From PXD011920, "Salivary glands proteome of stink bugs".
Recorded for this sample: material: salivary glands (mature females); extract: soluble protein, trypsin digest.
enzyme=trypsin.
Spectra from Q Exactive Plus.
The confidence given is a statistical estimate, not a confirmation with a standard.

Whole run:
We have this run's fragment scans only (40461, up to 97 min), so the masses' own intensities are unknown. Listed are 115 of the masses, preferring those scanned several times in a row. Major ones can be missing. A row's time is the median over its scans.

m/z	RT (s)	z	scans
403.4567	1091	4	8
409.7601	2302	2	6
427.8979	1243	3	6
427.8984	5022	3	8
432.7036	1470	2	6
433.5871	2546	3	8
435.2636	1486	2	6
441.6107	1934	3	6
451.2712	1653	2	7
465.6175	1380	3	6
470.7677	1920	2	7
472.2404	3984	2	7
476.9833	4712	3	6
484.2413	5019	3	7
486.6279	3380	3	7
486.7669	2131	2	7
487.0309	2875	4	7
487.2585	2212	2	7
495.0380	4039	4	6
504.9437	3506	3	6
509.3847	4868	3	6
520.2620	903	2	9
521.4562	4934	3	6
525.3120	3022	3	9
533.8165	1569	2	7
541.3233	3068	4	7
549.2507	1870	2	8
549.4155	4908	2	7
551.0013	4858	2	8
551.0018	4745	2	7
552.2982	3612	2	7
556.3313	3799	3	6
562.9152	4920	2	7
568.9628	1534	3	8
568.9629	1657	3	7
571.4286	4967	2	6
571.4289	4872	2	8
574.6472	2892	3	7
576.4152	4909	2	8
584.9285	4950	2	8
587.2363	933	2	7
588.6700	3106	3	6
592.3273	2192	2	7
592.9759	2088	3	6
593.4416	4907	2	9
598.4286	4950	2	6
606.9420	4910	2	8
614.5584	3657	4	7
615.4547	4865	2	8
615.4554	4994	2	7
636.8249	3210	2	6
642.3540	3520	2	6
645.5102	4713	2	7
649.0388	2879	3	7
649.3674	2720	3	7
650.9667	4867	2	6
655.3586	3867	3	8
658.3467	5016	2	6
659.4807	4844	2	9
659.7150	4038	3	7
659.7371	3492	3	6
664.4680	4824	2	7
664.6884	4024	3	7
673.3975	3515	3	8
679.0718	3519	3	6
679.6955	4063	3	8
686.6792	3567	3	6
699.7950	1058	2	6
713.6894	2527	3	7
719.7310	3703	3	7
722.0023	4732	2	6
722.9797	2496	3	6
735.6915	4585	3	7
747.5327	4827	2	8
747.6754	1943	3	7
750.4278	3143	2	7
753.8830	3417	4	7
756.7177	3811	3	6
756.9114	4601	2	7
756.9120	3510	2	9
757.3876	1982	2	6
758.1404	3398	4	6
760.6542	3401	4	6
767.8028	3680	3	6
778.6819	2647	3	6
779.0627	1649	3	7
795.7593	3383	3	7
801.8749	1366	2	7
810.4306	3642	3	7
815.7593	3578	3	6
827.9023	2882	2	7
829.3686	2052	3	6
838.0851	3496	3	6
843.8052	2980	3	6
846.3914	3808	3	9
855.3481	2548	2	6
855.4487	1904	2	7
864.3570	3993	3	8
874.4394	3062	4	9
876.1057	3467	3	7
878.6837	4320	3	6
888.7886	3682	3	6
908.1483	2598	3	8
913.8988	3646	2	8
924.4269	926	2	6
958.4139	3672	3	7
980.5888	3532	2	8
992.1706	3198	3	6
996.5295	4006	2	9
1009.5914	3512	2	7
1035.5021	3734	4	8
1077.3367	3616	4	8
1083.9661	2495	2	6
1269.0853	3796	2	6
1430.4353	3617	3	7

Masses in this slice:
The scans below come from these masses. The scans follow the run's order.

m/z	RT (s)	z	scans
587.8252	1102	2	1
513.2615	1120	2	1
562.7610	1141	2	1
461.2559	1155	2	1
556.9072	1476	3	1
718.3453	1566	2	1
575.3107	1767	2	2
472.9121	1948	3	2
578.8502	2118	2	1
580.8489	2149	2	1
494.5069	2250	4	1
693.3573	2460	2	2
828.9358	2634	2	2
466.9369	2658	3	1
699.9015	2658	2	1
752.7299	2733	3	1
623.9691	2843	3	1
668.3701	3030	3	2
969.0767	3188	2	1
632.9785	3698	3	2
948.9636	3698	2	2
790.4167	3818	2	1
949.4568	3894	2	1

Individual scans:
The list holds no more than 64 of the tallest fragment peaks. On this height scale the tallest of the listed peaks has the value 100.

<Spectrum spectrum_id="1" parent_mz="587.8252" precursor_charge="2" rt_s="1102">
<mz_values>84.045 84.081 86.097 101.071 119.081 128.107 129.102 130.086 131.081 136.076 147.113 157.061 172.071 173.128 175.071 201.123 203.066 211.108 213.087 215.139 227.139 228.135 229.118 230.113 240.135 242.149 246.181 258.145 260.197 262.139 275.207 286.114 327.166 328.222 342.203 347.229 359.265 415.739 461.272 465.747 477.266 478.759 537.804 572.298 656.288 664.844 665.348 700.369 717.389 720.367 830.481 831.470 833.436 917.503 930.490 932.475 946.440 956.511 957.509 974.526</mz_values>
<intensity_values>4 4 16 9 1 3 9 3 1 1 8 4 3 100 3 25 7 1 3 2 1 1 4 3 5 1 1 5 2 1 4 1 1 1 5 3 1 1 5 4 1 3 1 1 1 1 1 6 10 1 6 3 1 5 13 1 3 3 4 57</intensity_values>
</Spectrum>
Fragment matches:
- 173.128: a2
- 974.526: y9
- 201.123: b2
- 86.097: immonium L/I
- 717.389: y6
- 101.071: immonium Q
- 129.102: y1-H2O
- 147.113: y1
- 830.481: y7
- 700.369: y6-NH3
- 240.135: b3-H2O
- 461.272: y4
- 917.503: y8
- 258.145: b3
- 84.045: immonium Q-NH3
- 957.509: y9-NH3
- 84.081: immonium K-NH3
- 130.086: y1-NH3
- 478.759: y9-H2O++
- 347.229: y3
- 956.511: y9-H2O
- 260.197: y2
- 572.298: y5-NH3
- 327.166: b4-H2O
- 242.149: internal-LQ
- 415.739: y7++
Interpretation: TVGSLQQNSLK
How sure: almost certain

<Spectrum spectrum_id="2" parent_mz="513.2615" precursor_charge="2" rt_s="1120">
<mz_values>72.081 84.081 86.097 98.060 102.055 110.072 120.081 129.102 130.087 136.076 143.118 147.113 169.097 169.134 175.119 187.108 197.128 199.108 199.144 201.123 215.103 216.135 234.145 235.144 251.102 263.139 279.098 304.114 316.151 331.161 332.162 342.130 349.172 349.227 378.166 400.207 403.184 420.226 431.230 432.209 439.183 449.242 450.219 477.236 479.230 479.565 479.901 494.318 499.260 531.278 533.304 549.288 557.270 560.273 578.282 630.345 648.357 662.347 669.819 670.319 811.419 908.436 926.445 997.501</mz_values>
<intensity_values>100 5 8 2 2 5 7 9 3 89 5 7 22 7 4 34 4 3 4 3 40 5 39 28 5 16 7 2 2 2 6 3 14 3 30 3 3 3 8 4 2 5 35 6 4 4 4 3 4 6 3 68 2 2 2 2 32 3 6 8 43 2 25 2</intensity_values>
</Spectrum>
Fragment matches:
- 72.081: immonium V
- 136.076: immonium Y
- 549.288: y5
- 811.419: y7
- 215.103: b2
- 234.145: y2
- 450.219: y4
- 187.108: a2
- 648.357: y6
- 378.166: b3
- 235.144: internal-YV-CO
- 926.445: y8
- 263.139: internal-YV
- 349.172: y3
- 129.102: y1-H2O
- 147.113: y1
- 279.098: internal-DY
- 531.278: y5-H2O
- 477.236: b4
- 84.081: immonium K-NH3
- 449.242: a4
- 251.102: internal-DY-CO
- 216.135: y2-H2O
- 432.209: y4-H2O
- 199.144: internal-VV
- 403.184: internal-VTDS
- 201.123: internal-VT
- 130.087: y1-NH3
- 331.161: y3-H2O
- 316.151: internal-VTD
- 630.345: y6-H2O
- 908.436: y8-H2O
- 304.114: internal-TDS
Interpretation: VDYVVTDSK
How sure: almost certain

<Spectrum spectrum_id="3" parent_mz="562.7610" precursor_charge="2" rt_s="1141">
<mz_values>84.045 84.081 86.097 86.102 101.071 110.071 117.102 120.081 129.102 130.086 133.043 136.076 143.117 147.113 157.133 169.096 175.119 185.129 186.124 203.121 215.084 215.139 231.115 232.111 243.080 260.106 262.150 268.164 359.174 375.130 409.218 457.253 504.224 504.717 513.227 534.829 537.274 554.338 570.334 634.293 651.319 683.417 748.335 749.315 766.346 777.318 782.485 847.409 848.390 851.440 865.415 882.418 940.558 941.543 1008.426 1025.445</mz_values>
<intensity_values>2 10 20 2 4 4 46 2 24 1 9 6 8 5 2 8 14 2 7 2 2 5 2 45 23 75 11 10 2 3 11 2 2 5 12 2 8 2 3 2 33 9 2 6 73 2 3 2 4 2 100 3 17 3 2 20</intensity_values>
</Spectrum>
Fragment matches:
- 865.415: y7
- 260.106: b2
- 766.346: y6
- 232.111: a2
- 651.319: y5
- 1025.445: y8
- 175.119: y1
- 513.227: y8++
- 409.218: y3
- 262.150: y2
- 133.043: immonium C(cam)
- 537.274: y4
- 749.315: y6-NH3
- 504.717: y8-NH3++
- 848.390: y7-NH3
- 101.071: immonium Q
- 375.130: internal-C(cam)VD
- 359.174: b3
- 504.224: y8-H2O++
- 847.409: y7-H2O
- 634.293: y5-NH3
- 748.335: y6-H2O
- 84.045: immonium Q-NH3
- 1008.426: y8-NH3
- 120.081: immonium F
Interpretation: VC(cam)VDNQFSR
How sure: almost certain

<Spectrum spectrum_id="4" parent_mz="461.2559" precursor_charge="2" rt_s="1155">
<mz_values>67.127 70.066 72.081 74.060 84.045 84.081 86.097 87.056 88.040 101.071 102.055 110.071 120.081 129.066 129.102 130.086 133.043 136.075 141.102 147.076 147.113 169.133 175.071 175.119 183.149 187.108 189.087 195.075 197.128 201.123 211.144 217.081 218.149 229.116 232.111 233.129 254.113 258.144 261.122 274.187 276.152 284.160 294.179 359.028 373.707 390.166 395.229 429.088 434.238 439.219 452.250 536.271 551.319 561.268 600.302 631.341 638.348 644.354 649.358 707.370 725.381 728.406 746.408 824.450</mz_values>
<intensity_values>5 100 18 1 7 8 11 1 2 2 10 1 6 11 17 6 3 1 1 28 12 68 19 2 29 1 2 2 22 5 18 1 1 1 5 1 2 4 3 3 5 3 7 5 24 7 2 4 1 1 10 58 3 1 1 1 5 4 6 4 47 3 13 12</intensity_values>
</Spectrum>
Fragment matches:
- 70.066: immonium P
- 169.133: a2
- 725.381: y7
- 147.076: internal-SS-CO
- 197.128: b2
- 175.071: internal-SS
- 72.081: immonium V
- 129.102: y1-H2O
- 824.450: y8
- 147.113: y1
- 452.250: y4
- 84.081: immonium K-NH3
- 294.179: y2
- 120.081: immonium F
- 130.086: y1-NH3
- 638.348: y6
- 707.370: y7-H2O
- 258.144: internal-VGT
- 284.160: b3
- 551.319: y5
- 395.229: y3
- 74.060: immonium T
- 187.108: internal-VS
- 434.238: y4-H2O
Interpretation: PVSSVGTFK
How sure: almost certain

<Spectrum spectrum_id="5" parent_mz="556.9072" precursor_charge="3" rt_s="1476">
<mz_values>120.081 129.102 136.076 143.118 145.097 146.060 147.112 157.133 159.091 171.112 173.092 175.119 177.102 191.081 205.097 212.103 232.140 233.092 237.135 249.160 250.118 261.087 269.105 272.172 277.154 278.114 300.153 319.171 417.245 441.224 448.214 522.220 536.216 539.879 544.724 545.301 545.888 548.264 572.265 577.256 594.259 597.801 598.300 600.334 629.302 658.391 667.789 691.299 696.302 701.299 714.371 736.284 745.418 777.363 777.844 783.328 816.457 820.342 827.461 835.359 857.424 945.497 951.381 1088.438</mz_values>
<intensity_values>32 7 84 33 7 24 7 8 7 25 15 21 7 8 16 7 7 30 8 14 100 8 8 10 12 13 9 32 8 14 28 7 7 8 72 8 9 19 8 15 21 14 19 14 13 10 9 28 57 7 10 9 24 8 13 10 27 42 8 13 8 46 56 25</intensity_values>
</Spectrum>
Fragment matches:
- 250.118: a2
- 136.076: immonium Y
- 544.724: y9++
- 696.302: y12++
- 951.381: y8
- 820.342: y7
- 319.171: y3
- 120.081: immonium F
- 691.299: y6
- 448.214: y4
- 1088.438: y9
- 594.259: y10++
- 175.119: y1
- 205.097: internal-GF
- 577.256: y5
- 441.224: internal-GFVH
- 278.114: b2
- 667.789: y11++
- 261.087: b2-NH3
- 269.105: internal-HM
- 237.135: internal-VH
- 177.102: internal-GF-CO
- 701.299: b6-NH3
- 536.216: y9-NH3++
- 232.140: y2
Interpretation: NYGFVHMENEESGR
How sure: almost certain

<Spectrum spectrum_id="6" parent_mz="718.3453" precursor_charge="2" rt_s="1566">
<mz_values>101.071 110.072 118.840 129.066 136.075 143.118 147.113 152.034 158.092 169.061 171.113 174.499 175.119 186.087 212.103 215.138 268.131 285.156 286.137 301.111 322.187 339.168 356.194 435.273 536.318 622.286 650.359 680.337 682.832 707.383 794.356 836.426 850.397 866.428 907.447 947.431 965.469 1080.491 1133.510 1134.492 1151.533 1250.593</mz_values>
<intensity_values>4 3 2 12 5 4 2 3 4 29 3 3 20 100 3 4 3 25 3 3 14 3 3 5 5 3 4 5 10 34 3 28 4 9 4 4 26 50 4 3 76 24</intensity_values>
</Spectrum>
Fragment matches:
- 186.087: b2
- 1151.533: y10
- 1080.491: y9
- 707.383: y6
- 169.061: b2-NH3
- 836.426: y7
- 965.469: y8
- 285.156: b3
- 1250.593: y11
- 175.119: y1
- 322.187: y2
- 536.318: y4
- 435.273: y3
- 101.071: immonium Q
- 158.092: a2
- 215.138: internal-TI
- 650.359: y5
- 143.118: internal-VA-CO
- 339.168: b4-NH3
- 356.194: b4
- 301.111: internal-EGN
- 268.131: b3-NH3
- 171.113: internal-VA
Interpretation: GQVADEEGNTIFR
How sure: almost certain

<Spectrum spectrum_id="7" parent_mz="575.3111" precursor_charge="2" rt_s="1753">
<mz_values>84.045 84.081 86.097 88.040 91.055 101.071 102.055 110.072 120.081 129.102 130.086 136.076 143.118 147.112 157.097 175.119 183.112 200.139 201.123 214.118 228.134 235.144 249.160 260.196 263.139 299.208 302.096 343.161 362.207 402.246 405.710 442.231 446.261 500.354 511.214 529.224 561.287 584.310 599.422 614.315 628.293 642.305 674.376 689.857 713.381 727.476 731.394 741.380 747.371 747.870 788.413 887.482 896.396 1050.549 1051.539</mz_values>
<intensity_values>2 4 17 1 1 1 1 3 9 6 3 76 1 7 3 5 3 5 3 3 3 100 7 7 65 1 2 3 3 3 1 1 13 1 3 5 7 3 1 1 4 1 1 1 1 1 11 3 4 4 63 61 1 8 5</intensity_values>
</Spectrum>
Fragment matches:
- 235.144: a2
- 136.076: immonium Y
- 263.139: b2
- 788.413: y8
- 887.482: y9
- 86.097: immonium L/I
- 446.261: y4
- 731.394: y7
- 1050.549: y10
- 260.196: y2
- 561.287: y5
- 147.112: y1
- 129.102: y1-H2O
- 84.081: immonium K-NH3
- 130.086: y1-NH3
- 343.161: internal-GGLD
- 362.207: b3
- 228.134: internal-GGL
- 214.118: internal-VGG
- 157.097: internal-VG
- 302.096: internal-DGE
- 84.045: immonium E-H2O
- 88.040: immonium D
- 102.055: immonium E
- 674.376: y6
- 713.381: y7-H2O
Interpretation: VYVGGLDGEIK
How sure: almost certain

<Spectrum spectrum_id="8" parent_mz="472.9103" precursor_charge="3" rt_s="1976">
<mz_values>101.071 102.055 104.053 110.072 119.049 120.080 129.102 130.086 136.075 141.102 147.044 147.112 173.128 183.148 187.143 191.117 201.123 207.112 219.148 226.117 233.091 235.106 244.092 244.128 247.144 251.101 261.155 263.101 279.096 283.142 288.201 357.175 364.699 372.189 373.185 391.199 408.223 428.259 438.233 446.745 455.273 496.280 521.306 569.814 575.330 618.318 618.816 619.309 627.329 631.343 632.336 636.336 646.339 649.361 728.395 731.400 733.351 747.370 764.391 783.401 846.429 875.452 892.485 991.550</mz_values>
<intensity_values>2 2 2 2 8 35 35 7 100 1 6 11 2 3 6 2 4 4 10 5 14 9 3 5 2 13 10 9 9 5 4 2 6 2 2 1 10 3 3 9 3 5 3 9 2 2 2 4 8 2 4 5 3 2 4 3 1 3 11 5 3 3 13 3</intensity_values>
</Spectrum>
Fragment matches:
- 136.075: immonium Y
- 129.102: y1-H2O
- 120.080: immonium F
- 251.101: a2
- 892.485: y7
- 147.112: y1
- 764.391: y6
- 219.148: internal-FV-CO
- 261.155: y2
- 408.223: y3
- 279.096: b2
- 235.106: internal-DF-CO
- 569.814: y9++
- 446.745: y7++
- 263.101: internal-DF
- 627.329: y10++
- 130.086: y1-NH3
- 244.128: y2-NH3
- 496.280: y8++
- 632.336: y5-NH3
- 438.233: y7-NH3++
- 991.550: y8
- 521.306: y4
- 747.370: y6-NH3
- 875.452: y7-NH3
- 244.092: internal-DQ
- 618.816: y10-NH3++
- 618.318: y10-H2O++
- 649.361: y5
- 247.144: internal-FV
- 357.175: internal-DQI
- 101.071: immonium Q
- 372.189: internal-KDQ
- 391.199: y3-NH3
Interpretation: YDFVKDQIFNK
How sure: almost certain

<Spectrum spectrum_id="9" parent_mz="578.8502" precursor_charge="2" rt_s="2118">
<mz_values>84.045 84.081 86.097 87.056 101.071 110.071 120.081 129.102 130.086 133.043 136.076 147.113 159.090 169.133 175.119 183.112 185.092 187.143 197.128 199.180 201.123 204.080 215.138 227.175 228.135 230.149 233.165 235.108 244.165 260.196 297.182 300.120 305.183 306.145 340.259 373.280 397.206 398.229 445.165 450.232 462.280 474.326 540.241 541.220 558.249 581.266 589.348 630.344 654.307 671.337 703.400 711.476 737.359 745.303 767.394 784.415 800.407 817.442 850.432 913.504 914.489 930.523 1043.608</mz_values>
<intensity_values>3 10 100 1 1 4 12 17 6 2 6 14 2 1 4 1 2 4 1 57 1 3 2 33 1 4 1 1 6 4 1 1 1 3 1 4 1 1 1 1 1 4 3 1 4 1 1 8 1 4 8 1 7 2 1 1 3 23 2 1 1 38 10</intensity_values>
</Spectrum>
Fragment matches:
- 86.097: immonium L/I
- 199.180: a2
- 930.523: y8
- 227.175: b2
- 817.442: y7
- 129.102: y1-H2O
- 147.113: y1
- 84.081: immonium K-NH3
- 1043.608: y9
- 703.400: y6
- 130.086: y1-NH3
- 260.196: y2
- 474.326: y4
- 373.280: y3
- 187.143: internal-TL-CO
- 800.407: y7-NH3
- 215.138: internal-TL
- 228.135: internal-LN
- 340.259: b3
- 197.128: internal-TL-H2O
- 784.415: b7
- 767.394: b7-NH3
- 87.056: immonium N
- 445.165: internal-NNDT
- 913.504: y8-NH3
Interpretation: ILLNNDTLLK
How sure: almost certain

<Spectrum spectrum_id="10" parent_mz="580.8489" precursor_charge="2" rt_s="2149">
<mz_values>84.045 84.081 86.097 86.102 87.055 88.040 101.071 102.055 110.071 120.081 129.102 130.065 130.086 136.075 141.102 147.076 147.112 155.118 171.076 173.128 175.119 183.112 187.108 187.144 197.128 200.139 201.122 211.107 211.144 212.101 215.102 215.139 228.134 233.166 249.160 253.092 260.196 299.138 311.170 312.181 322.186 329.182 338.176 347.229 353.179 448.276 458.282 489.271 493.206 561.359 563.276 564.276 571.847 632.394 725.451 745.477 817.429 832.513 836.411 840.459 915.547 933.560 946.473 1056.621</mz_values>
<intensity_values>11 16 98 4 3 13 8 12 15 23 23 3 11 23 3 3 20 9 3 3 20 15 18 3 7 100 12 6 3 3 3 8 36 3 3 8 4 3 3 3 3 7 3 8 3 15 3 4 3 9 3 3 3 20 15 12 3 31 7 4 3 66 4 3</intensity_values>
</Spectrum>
Fragment matches:
- 200.139: a2
- 86.097: immonium L/I
- 933.560: y9
- 228.134: b2
- 832.513: y8
- 129.102: y1-H2O
- 147.112: y1
- 632.394: y6
- 84.081: immonium K-NH3
- 448.276: y4
- 183.112: internal-SL-H2O
- 201.122: internal-SL
- 745.477: y7
- 130.086: y1-NH3
- 561.359: y5
- 347.229: y3
- 215.139: internal-LT
- 329.182: b3
- 197.128: internal-LT-H2O
- 211.107: b2-NH3
- 311.170: b3-H2O
- 915.547: y9-H2O
- 458.282: y9-H2O++
- 187.144: internal-LT-CO
- 87.055: a1
- 571.847: precursor-H2O++
- 173.128: internal-SL-CO
Interpretation: NLTSLALTTVK
How sure: almost certain

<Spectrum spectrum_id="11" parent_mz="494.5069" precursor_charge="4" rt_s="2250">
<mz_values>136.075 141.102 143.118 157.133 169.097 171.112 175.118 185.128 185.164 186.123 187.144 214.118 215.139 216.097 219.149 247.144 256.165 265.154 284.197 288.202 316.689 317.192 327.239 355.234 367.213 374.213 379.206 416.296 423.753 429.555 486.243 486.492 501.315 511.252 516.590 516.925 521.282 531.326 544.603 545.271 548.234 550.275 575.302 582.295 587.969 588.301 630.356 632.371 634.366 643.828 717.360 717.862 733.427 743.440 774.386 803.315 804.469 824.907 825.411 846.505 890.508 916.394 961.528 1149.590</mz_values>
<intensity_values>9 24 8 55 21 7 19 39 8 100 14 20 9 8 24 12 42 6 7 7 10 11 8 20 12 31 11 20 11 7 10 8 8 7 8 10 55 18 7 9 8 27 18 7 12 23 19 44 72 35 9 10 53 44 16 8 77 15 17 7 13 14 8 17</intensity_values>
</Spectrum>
Fragment matches:
- 186.123: a2
- 632.371: y5
- 643.828: y11++
- 550.275: y14+++
- 588.301: y15+++ M+1
- 416.296: y3
- 214.118: b2
- 175.118: y1
- 575.302: y10++
- 531.326: y4
- 1149.590: y10
- 825.411: y14++ M+1
- 774.386: y13++
- 824.907: y14++
- 367.213: y6++
- 587.969: y15+++
- 423.753: y7++
- 516.925: y13+++ M+1
- 717.862: y12++ M+1
- 316.689: y5++
- 717.360: y12++
- 961.528: y8
- 516.590: y13+++
- 846.505: y7
- 429.555: y11+++
- 288.202: y2
Interpretation: NVLTNFHGMDLTTDKLR
How sure: almost certain
Apparently also in the isolation window: AIAVLFGAAR, 2+, precursor 494.80. Ions: b2 185.128, b3 256.165, y3 317.192, b4 355.234, y4 374.213, y5 521.282, y6 634.366, b8 743.440, y8 804.469

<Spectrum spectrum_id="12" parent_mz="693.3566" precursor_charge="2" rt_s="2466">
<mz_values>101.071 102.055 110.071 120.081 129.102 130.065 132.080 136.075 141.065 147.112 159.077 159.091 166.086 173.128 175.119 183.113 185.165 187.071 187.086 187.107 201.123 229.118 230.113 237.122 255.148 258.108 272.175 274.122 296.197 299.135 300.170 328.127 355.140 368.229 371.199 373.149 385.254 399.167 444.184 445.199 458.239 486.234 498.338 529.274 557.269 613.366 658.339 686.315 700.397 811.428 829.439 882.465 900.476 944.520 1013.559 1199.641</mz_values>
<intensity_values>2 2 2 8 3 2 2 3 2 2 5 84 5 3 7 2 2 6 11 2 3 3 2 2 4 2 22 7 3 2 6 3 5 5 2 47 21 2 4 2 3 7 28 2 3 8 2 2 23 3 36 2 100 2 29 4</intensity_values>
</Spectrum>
Fragment matches:
- 900.476: y8
- 159.091: immonium W
- 373.149: b3
- 829.439: y7
- 1013.559: y9
- 498.338: y4
- 700.397: y6
- 272.175: internal-WI-CO
- 385.254: y3
- 613.366: y5
- 175.119: y1
- 486.234: b4
- 187.071: b2
- 300.170: internal-WI
- 368.229: y3-NH3
- 159.077: a2
- 355.140: b3-H2O
- 1199.641: y10
- 201.123: internal-DL-CO
- 557.269: b5
- 458.239: a4
- 229.118: internal-DL
- 811.428: y7-H2O
- 882.465: y8-H2O
- 529.274: a5
- 686.315: b6
- 102.055: immonium E
Interpretation: GEWIAESDLPIR
How sure: almost certain

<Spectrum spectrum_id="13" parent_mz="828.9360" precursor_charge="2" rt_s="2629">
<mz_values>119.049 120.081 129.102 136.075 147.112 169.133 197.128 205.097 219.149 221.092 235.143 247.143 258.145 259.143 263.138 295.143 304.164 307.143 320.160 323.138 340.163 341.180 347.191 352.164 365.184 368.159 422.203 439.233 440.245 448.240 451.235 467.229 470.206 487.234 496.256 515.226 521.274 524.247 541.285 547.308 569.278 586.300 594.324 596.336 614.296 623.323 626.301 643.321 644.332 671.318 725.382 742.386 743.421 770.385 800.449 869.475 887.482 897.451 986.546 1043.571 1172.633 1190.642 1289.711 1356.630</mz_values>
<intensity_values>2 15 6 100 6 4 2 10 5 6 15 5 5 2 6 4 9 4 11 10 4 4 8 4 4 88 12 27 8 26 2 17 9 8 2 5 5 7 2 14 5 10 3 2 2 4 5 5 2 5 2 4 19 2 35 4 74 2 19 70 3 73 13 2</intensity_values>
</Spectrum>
Fragment matches:
- 136.075: immonium Y
- 368.159: b3
- 887.482: y9
- 1190.642: y12
- 1043.571: y11
- 800.449: y8
- 439.233: a4
- 448.240: y4
- 986.546: y10
- 467.229: b4
- 120.081: immonium F
- 235.143: internal-YV-CO
- 547.308: y5
- 1289.711: y13
- 320.160: internal-GYV
- 586.300: a5
- 205.097: b2
- 304.164: internal-VFG
- 347.191: y3
- 221.092: internal-GY
- 147.112: y1
- 263.138: internal-YV
- 129.102: y1-H2O
- 643.321: a6
- 671.318: b6
- 219.149: internal-VF-CO
- 258.145: y2-H2O
- 247.143: internal-VF
- 869.475: y9-H2O
- 340.163: a3
- 742.386: a7
- 341.180: internal-VSGP
- 169.133: internal-PV-CO
- 1172.633: y12-H2O
- 770.385: b7
- 614.296: b5
- 197.128: internal-PV
Interpretation: FGYVFGVSGPVVTAEK
How sure: almost certain

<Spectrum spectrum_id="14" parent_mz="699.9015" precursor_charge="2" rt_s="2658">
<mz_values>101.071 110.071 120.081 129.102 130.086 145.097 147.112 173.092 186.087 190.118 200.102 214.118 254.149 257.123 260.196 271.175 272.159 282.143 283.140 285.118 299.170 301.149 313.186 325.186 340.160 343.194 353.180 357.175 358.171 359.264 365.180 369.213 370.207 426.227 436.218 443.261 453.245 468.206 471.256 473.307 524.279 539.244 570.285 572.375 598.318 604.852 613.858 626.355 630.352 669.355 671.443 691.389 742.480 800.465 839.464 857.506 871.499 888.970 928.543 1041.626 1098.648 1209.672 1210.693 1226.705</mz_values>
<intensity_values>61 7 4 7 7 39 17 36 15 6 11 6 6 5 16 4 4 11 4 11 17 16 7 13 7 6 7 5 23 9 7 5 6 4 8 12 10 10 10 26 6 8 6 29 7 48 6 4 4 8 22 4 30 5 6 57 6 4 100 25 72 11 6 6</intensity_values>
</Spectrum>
Fragment matches:
- 928.543: y9
- 1098.648: y11
- 101.071: immonium Q
- 857.506: y8
- 604.852: y12-H2O++
- 145.097: a2
- 173.092: b2
- 742.480: y7
- 572.375: y5
- 473.307: y4
- 1041.626: y10
- 358.171: b4
- 671.443: y6
- 299.170: internal-QGL
- 147.112: y1
- 260.196: y2
- 301.149: b3
- 186.087: internal-QG
- 443.261: a5
- 1209.672: y12-NH3
- 200.102: internal-AQ
- 471.256: b5
- 453.245: b5-H2O
- 359.264: y3
- 340.160: b4-H2O
- 129.102: y1-H2O
- 313.186: internal-VVN
- 130.086: y1-NH3
- 613.858: y12++
- 214.118: internal-VN
- 370.207: internal-AQGL
- 1226.705: y12
- 524.279: b6-H2O
- 357.175: internal-GLAD
- 257.123: internal-AQG
- 283.140: b3-H2O
- 691.389: precursor-NH3++
Interpretation: TAQGLADAVVNVIK
How sure: almost certain

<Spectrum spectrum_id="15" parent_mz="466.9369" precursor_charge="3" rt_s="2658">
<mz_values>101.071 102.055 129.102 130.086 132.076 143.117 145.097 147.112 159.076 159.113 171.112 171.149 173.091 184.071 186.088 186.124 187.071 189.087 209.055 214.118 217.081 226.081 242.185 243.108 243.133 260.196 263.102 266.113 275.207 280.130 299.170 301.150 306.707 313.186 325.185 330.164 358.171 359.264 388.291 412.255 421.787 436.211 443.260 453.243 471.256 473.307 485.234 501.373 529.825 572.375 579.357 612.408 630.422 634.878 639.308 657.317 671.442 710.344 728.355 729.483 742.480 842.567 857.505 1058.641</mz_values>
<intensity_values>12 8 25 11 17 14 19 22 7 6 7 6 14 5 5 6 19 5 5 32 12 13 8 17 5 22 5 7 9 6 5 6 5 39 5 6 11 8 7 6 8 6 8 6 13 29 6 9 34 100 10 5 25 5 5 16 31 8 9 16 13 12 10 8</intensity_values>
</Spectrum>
The same neutral mass as scan 14, in a different charge state and at about the same time. The peaks in common include scan 14's y1, y2, y3, y4, y5, y6, y7 and y8.
Fragment matches:
- 572.375: y5
- 313.186: internal-VVN
- 214.118: internal-VN
- 671.442: y6
- 473.307: y4
- 129.102: y1-H2O
- 260.196: y2
- 147.112: y1
- 145.097: a2
- 187.071: internal-AD
- 657.317: b7
- 143.117: internal-GL-CO
- 173.091: b2
- 471.256: b5
- 742.480: y7
- 101.071: immonium Q
- 130.086: y1-NH3
- 358.171: b4
- 857.505: y8
- 728.355: b8
- 359.264: y3
- 443.260: a5
- 242.185: y2-H2O
- 710.344: b8-H2O
- 171.112: internal-GL
- 159.076: internal-AD-CO
- 186.124: internal-VN-CO
- 301.150: b3
- 453.243: b5-H2O
- 412.255: internal-VVNV
- 639.308: b7-H2O
- 186.088: internal-QG
- 299.170: internal-QGL
Interpretation: TAQGLADAVVNVIK
How sure: almost certain
Apparently also in the isolation window: NQVSELVELLKK, 3+, precursor 467.28. Ions: b2 243.108, y2 275.207, y3 388.291, y4 501.373, y6 729.483, y7 842.567, y9 1058.641

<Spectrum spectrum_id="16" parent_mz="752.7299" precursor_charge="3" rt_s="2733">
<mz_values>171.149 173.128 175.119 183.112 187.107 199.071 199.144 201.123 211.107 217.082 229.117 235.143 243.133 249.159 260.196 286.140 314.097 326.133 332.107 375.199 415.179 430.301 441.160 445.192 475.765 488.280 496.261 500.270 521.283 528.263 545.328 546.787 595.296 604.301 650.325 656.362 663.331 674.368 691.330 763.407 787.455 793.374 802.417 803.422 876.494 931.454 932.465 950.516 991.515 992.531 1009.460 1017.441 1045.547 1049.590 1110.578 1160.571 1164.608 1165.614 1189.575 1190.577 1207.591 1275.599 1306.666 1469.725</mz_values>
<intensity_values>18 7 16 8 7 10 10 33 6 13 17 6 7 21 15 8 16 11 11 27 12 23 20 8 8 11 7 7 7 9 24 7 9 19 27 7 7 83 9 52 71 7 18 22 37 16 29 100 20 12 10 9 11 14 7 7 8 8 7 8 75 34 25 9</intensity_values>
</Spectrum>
Fragment matches:
- 950.516: y8
- 674.368: y6
- 1207.591: b11
- 787.455: y7
- 763.407: b7
- 876.494: b8
- 201.123: internal-ID-CO
- 650.325: b6
- 1306.666: b12
- 545.328: y5
- 430.301: y4
- 991.515: b9
- 604.301: b11++
- 171.149: a2
- 229.117: internal-ID
- 314.097: internal-DTD-H2O
- 260.196: y2
- 1049.590: y9
- 217.082: internal-DT
- 415.179: internal-IEDG
- 332.107: internal-DTD
- 199.144: b2
- 199.071: internal-DT-H2O
- 1469.725: b13
- 595.296: b11-H2O++
- 445.192: internal-IDTD
- 286.140: internal-DGI
- 1190.577: b11-NH3
- 475.765: y8++
- 1165.614: y10 M+1
- 1164.608: y10
- 1189.575: b11-H2O
- 521.283: b5
- 243.133: internal-EI
- 496.261: b9++
- 546.787: b10++
- 656.362: y6-H2O
Interpretation: VVNAHEIIDTDVYIEDGIIK
How sure: almost certain

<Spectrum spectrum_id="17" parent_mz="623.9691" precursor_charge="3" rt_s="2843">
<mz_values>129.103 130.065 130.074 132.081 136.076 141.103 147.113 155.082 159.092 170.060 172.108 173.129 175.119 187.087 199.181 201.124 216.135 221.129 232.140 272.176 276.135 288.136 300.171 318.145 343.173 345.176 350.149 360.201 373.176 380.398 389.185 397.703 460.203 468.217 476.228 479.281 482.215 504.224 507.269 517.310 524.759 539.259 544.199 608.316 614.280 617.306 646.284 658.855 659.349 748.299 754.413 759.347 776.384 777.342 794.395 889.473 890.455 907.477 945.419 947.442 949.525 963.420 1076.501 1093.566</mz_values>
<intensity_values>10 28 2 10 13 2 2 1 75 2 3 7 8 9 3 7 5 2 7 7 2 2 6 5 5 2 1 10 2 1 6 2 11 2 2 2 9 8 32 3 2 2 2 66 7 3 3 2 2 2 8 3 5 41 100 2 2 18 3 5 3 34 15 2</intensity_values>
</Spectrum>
Fragment matches:
- 794.395: y6
- 159.092: immonium W
- 608.316: y5
- 777.342: b7
- 963.420: b8
- 507.269: y4
- 907.477: y7
- 1076.501: b9
- 136.076: immonium Y
- 460.203: b4
- 360.201: y3
- 482.215: b8++
- 175.119: y1
- 504.224: internal-PGYW
- 232.140: y2
- 272.176: internal-WI-CO
- 614.280: b6
- 300.171: internal-WI
- 389.185: y6-NH3++
- 776.384: y6-H2O
- 318.145: internal-PGY
- 216.135: b2
- 343.173: y3-NH3
- 617.306: internal-PGYWI
- 945.419: b8-H2O
- 890.455: y7-NH3
- 889.473: y7-H2O
- 288.136: internal-WT
- 276.135: internal-FQ
- 1093.566: y8
- 345.176: b3
- 397.703: y6++
- 350.149: internal-YW
- 155.082: internal-PG
Interpretation: SKEDPGYWIWTFQGR
How sure: almost certain

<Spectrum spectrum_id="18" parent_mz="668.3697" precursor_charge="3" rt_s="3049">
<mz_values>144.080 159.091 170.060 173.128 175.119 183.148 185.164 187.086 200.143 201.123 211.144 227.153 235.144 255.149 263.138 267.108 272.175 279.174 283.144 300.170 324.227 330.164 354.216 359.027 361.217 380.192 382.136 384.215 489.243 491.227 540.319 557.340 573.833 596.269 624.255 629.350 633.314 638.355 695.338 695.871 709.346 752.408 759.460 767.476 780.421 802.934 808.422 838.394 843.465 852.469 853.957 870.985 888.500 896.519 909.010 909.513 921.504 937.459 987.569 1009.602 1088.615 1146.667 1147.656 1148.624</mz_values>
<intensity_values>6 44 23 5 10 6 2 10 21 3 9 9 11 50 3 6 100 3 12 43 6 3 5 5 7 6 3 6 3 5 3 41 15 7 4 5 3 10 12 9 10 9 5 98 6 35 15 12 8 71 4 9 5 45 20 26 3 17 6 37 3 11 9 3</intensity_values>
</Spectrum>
Fragment matches:
- 272.175: a2
- 767.476: y7
- 852.469: y15++
- 896.519: y8
- 159.091: immonium W
- 300.170: b2
- 557.340: y5
- 1009.602: y9
- 802.934: y14++
- 909.513: y16++ M+1
- 909.010: y16++
- 573.833: y10++
- 1146.667: y10
- 638.355: y11++
- 175.119: y1
- 211.144: internal-PL
- 752.408: y13++
- 695.871: y12++
- 843.465: y15-H2O++
- 361.217: y3
- 267.108: internal-EH
- 380.192: internal-EHL
- 183.148: internal-PL-CO
- 629.350: y11-H2O++
- 173.128: internal-VT-CO
- 279.174: y5++
- 330.164: internal-TLD
- 201.123: internal-VT
- 540.319: y5-NH3
- 382.136: internal-DEH
Interpretation: WLVTLDEHLEPLPVSVR
How sure: almost certain

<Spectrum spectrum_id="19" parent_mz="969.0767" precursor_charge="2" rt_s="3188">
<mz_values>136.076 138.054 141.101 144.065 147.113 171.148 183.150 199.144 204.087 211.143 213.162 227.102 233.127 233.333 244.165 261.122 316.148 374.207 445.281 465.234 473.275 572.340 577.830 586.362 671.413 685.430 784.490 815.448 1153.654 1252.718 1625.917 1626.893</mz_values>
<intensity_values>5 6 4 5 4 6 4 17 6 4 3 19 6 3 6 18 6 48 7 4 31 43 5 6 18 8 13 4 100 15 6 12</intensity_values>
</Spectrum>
Fragment matches:
- 1153.654: y11
- 374.207: internal-LPY
- 572.340: b5
- 473.275: internal-VLPY
- 261.122: internal-PY
- 199.144: b2
- 1252.718: y12
- 784.490: b7
- 685.430: b6
- 171.148: a2
- 1625.917: y15
- 233.127: internal-PY-CO
- 136.076: immonium Y
- 815.448: y8
- 211.143: internal-LP
- 147.113: y1
- 183.150: internal-LP-CO
Interpretation: VVLPYLVPQLTAAPINTK
How sure: highly likely

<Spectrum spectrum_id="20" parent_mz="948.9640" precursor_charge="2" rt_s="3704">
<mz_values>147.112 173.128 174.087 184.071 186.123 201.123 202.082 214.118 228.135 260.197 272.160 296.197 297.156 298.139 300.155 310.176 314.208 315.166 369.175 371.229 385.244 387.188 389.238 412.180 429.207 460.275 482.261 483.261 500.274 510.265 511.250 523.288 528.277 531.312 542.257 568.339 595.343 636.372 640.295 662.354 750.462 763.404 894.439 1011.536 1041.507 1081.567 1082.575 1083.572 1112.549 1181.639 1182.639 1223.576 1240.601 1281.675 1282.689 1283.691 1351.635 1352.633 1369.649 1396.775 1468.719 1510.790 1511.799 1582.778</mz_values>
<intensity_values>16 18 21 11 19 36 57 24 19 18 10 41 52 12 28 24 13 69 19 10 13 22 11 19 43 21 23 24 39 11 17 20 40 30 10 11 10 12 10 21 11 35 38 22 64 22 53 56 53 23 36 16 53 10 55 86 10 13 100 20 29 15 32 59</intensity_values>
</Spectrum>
Fragment matches:
- 1369.649: y12
- 315.166: b3
- 1041.507: y9
- 202.082: b2
- 1240.601: y11
- 1112.549: y10
- 297.156: b3-H2O
- 429.207: b4
- 528.277: b5
- 894.439: y8
- 201.123: internal-SI
- 763.404: y7
- 531.312: y5
- 1468.719: y13
- 214.118: internal-NV
- 460.275: y4
- 662.354: y6
- 174.087: a2
- 186.123: internal-NV-CO
- 228.135: internal-IN
- 412.180: b4-NH3
- 173.128: internal-SI-CO
- 260.197: y2
- 511.250: b5-NH3
- 147.112: y1
- 1223.576: y11-NH3
- 1352.633: y12-NH3
- 298.139: b3-NH3
- 389.238: y3
- 184.071: b2-H2O
- 510.265: b5-H2O
- 1351.635: y12-H2O
- 640.295: b6-NH3
- 371.229: y3-H2O
Interpretation: NSINVEQAFMTMAAEIK
How sure: almost certain

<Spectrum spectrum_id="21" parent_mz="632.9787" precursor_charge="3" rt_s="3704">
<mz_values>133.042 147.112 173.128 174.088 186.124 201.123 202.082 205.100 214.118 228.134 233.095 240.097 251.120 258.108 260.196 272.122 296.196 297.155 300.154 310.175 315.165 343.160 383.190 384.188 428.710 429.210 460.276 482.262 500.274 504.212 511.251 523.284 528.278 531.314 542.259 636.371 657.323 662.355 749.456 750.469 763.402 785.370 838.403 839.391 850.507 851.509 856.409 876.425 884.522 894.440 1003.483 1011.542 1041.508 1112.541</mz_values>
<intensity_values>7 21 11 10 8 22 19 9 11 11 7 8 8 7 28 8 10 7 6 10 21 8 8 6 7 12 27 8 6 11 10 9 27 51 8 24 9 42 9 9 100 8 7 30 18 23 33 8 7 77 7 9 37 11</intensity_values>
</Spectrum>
The same neutral mass as scan 20, in a different charge state and at about the same time. Shared peaks include scan 20's y2, y4, y5, y6, y7, y8, y9 and y10.
Fragment matches:
- 763.402: y7
- 894.440: y8
- 531.314: y5
- 662.355: y6
- 1041.508: y9
- 856.409: b8
- 839.391: b8-NH3
- 260.196: y2
- 460.276: y4
- 528.278: b5
- 201.123: internal-SI
- 315.165: b3
- 147.112: y1
- 202.082: b2
- 429.210: b4
- 214.118: internal-NV
- 173.128: internal-SI-CO
- 1112.541: y10
- 228.134: internal-IN
- 174.088: a2
- 511.251: b5-NH3
- 657.323: b6
- 205.100: internal-MT-CO
- 186.124: internal-NV-CO
- 343.160: internal-NVE
- 240.097: internal-EQ-H2O
- 272.122: internal-AAE
- 876.425: y8-H2O
- 785.370: b7
- 1003.483: b9
- 297.155: b3-H2O
- 838.403: b8-H2O
- 258.108: internal-EQ
- 233.095: internal-MT
Interpretation: NSINVEQAFMTMAAEIK
How sure: almost certain

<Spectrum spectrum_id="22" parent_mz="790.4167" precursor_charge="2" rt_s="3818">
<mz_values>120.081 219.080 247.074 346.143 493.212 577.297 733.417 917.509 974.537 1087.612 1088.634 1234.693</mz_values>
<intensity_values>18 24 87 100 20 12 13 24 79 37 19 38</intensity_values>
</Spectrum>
Fragment matches:
- 346.143: b3
- 247.074: b2
- 974.537: y10
- 1234.693: y12
- 1087.612: y11
- 219.080: a2
- 917.509: y9
- 493.212: b4
- 120.081: immonium F
- 577.297: y5
Interpretation: DMVFIGGAVLAEVMK
How sure: highly likely

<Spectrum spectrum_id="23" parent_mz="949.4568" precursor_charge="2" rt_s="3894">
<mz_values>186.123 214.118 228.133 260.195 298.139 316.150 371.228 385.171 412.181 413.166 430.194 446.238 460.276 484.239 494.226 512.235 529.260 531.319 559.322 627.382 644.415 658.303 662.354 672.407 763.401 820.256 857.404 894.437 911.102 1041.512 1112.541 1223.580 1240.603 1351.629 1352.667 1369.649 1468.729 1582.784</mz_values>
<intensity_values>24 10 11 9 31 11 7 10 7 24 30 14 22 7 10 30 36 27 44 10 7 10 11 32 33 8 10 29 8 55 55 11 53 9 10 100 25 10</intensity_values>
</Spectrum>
Compared with scan 21, the neutral mass is about 0.98 Da heavier. The peaks in common include that scan's y2, y4, y5, y6, y7, y8, y9 and y10. Moved by the same mass: scan 21's b3 to 316.150, b4 to 430.194, b5 to 529.260, b6 to 658.303, b8 to 857.404.
Fragment matches:
- 1369.649: y12
- 1112.541: y10
- 1041.512: y9
- 1240.603: y11
- 529.260: b5
- 763.401: y7
- 298.139: b3-H2O
- 430.194: b4
- 512.235: b5-NH3
- 894.437: y8
- 531.319: y5
- 1468.729: y13
- 413.166: b4-NH3
- 186.123: internal-NV-CO
- 460.276: y4
- 662.354: y6
- 1223.580: y11-NH3
- 228.133: internal-IN
- 316.150: b3
- 214.118: internal-NV
- 658.303: b6
- 857.404: b8
- 1582.784: y14
- 260.195: y2
- 1351.629: y12-H2O
- 371.228: y3-H2O
- 412.181: b4-H2O
Interpretation: N(deam)SINVEQAFMTMAAEIK
How sure: highly likely

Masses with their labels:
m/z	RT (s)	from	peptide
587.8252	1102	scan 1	TVGSLQQNSLK
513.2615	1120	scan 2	VDYVVTDSK
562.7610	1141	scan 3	VC(cam)VDNQFSR
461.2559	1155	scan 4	PVSSVGTFK
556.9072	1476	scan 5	NYGFVHMENEESGR
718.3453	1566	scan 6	GQVADEEGNTIFR
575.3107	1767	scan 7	VYVGGLDGEIK
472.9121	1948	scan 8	YDFVKDQIFNK
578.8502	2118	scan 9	ILLNNDTLLK
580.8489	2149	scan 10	NLTSLALTTVK
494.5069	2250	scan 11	NVLTNFHGMDLTTDKLR
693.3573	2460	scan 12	GEWIAESDLPIR
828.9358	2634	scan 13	FGYVFGVSGPVVTAEK
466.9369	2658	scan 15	TAQGLADAVVNVIK
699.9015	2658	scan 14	TAQGLADAVVNVIK
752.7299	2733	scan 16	VVNAHEIIDTDVYIEDGIIK
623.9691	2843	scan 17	SKEDPGYWIWTFQGR
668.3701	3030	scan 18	WLVTLDEHLEPLPVSVR
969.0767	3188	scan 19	VVLPYLVPQLTAAPINTK
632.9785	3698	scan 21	NSINVEQAFMTMAAEIK
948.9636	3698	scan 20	NSINVEQAFMTMAAEIK
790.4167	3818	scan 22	DMVFIGGAVLAEVMK
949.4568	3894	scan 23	N(deam)SINVEQAFMTMAAEIK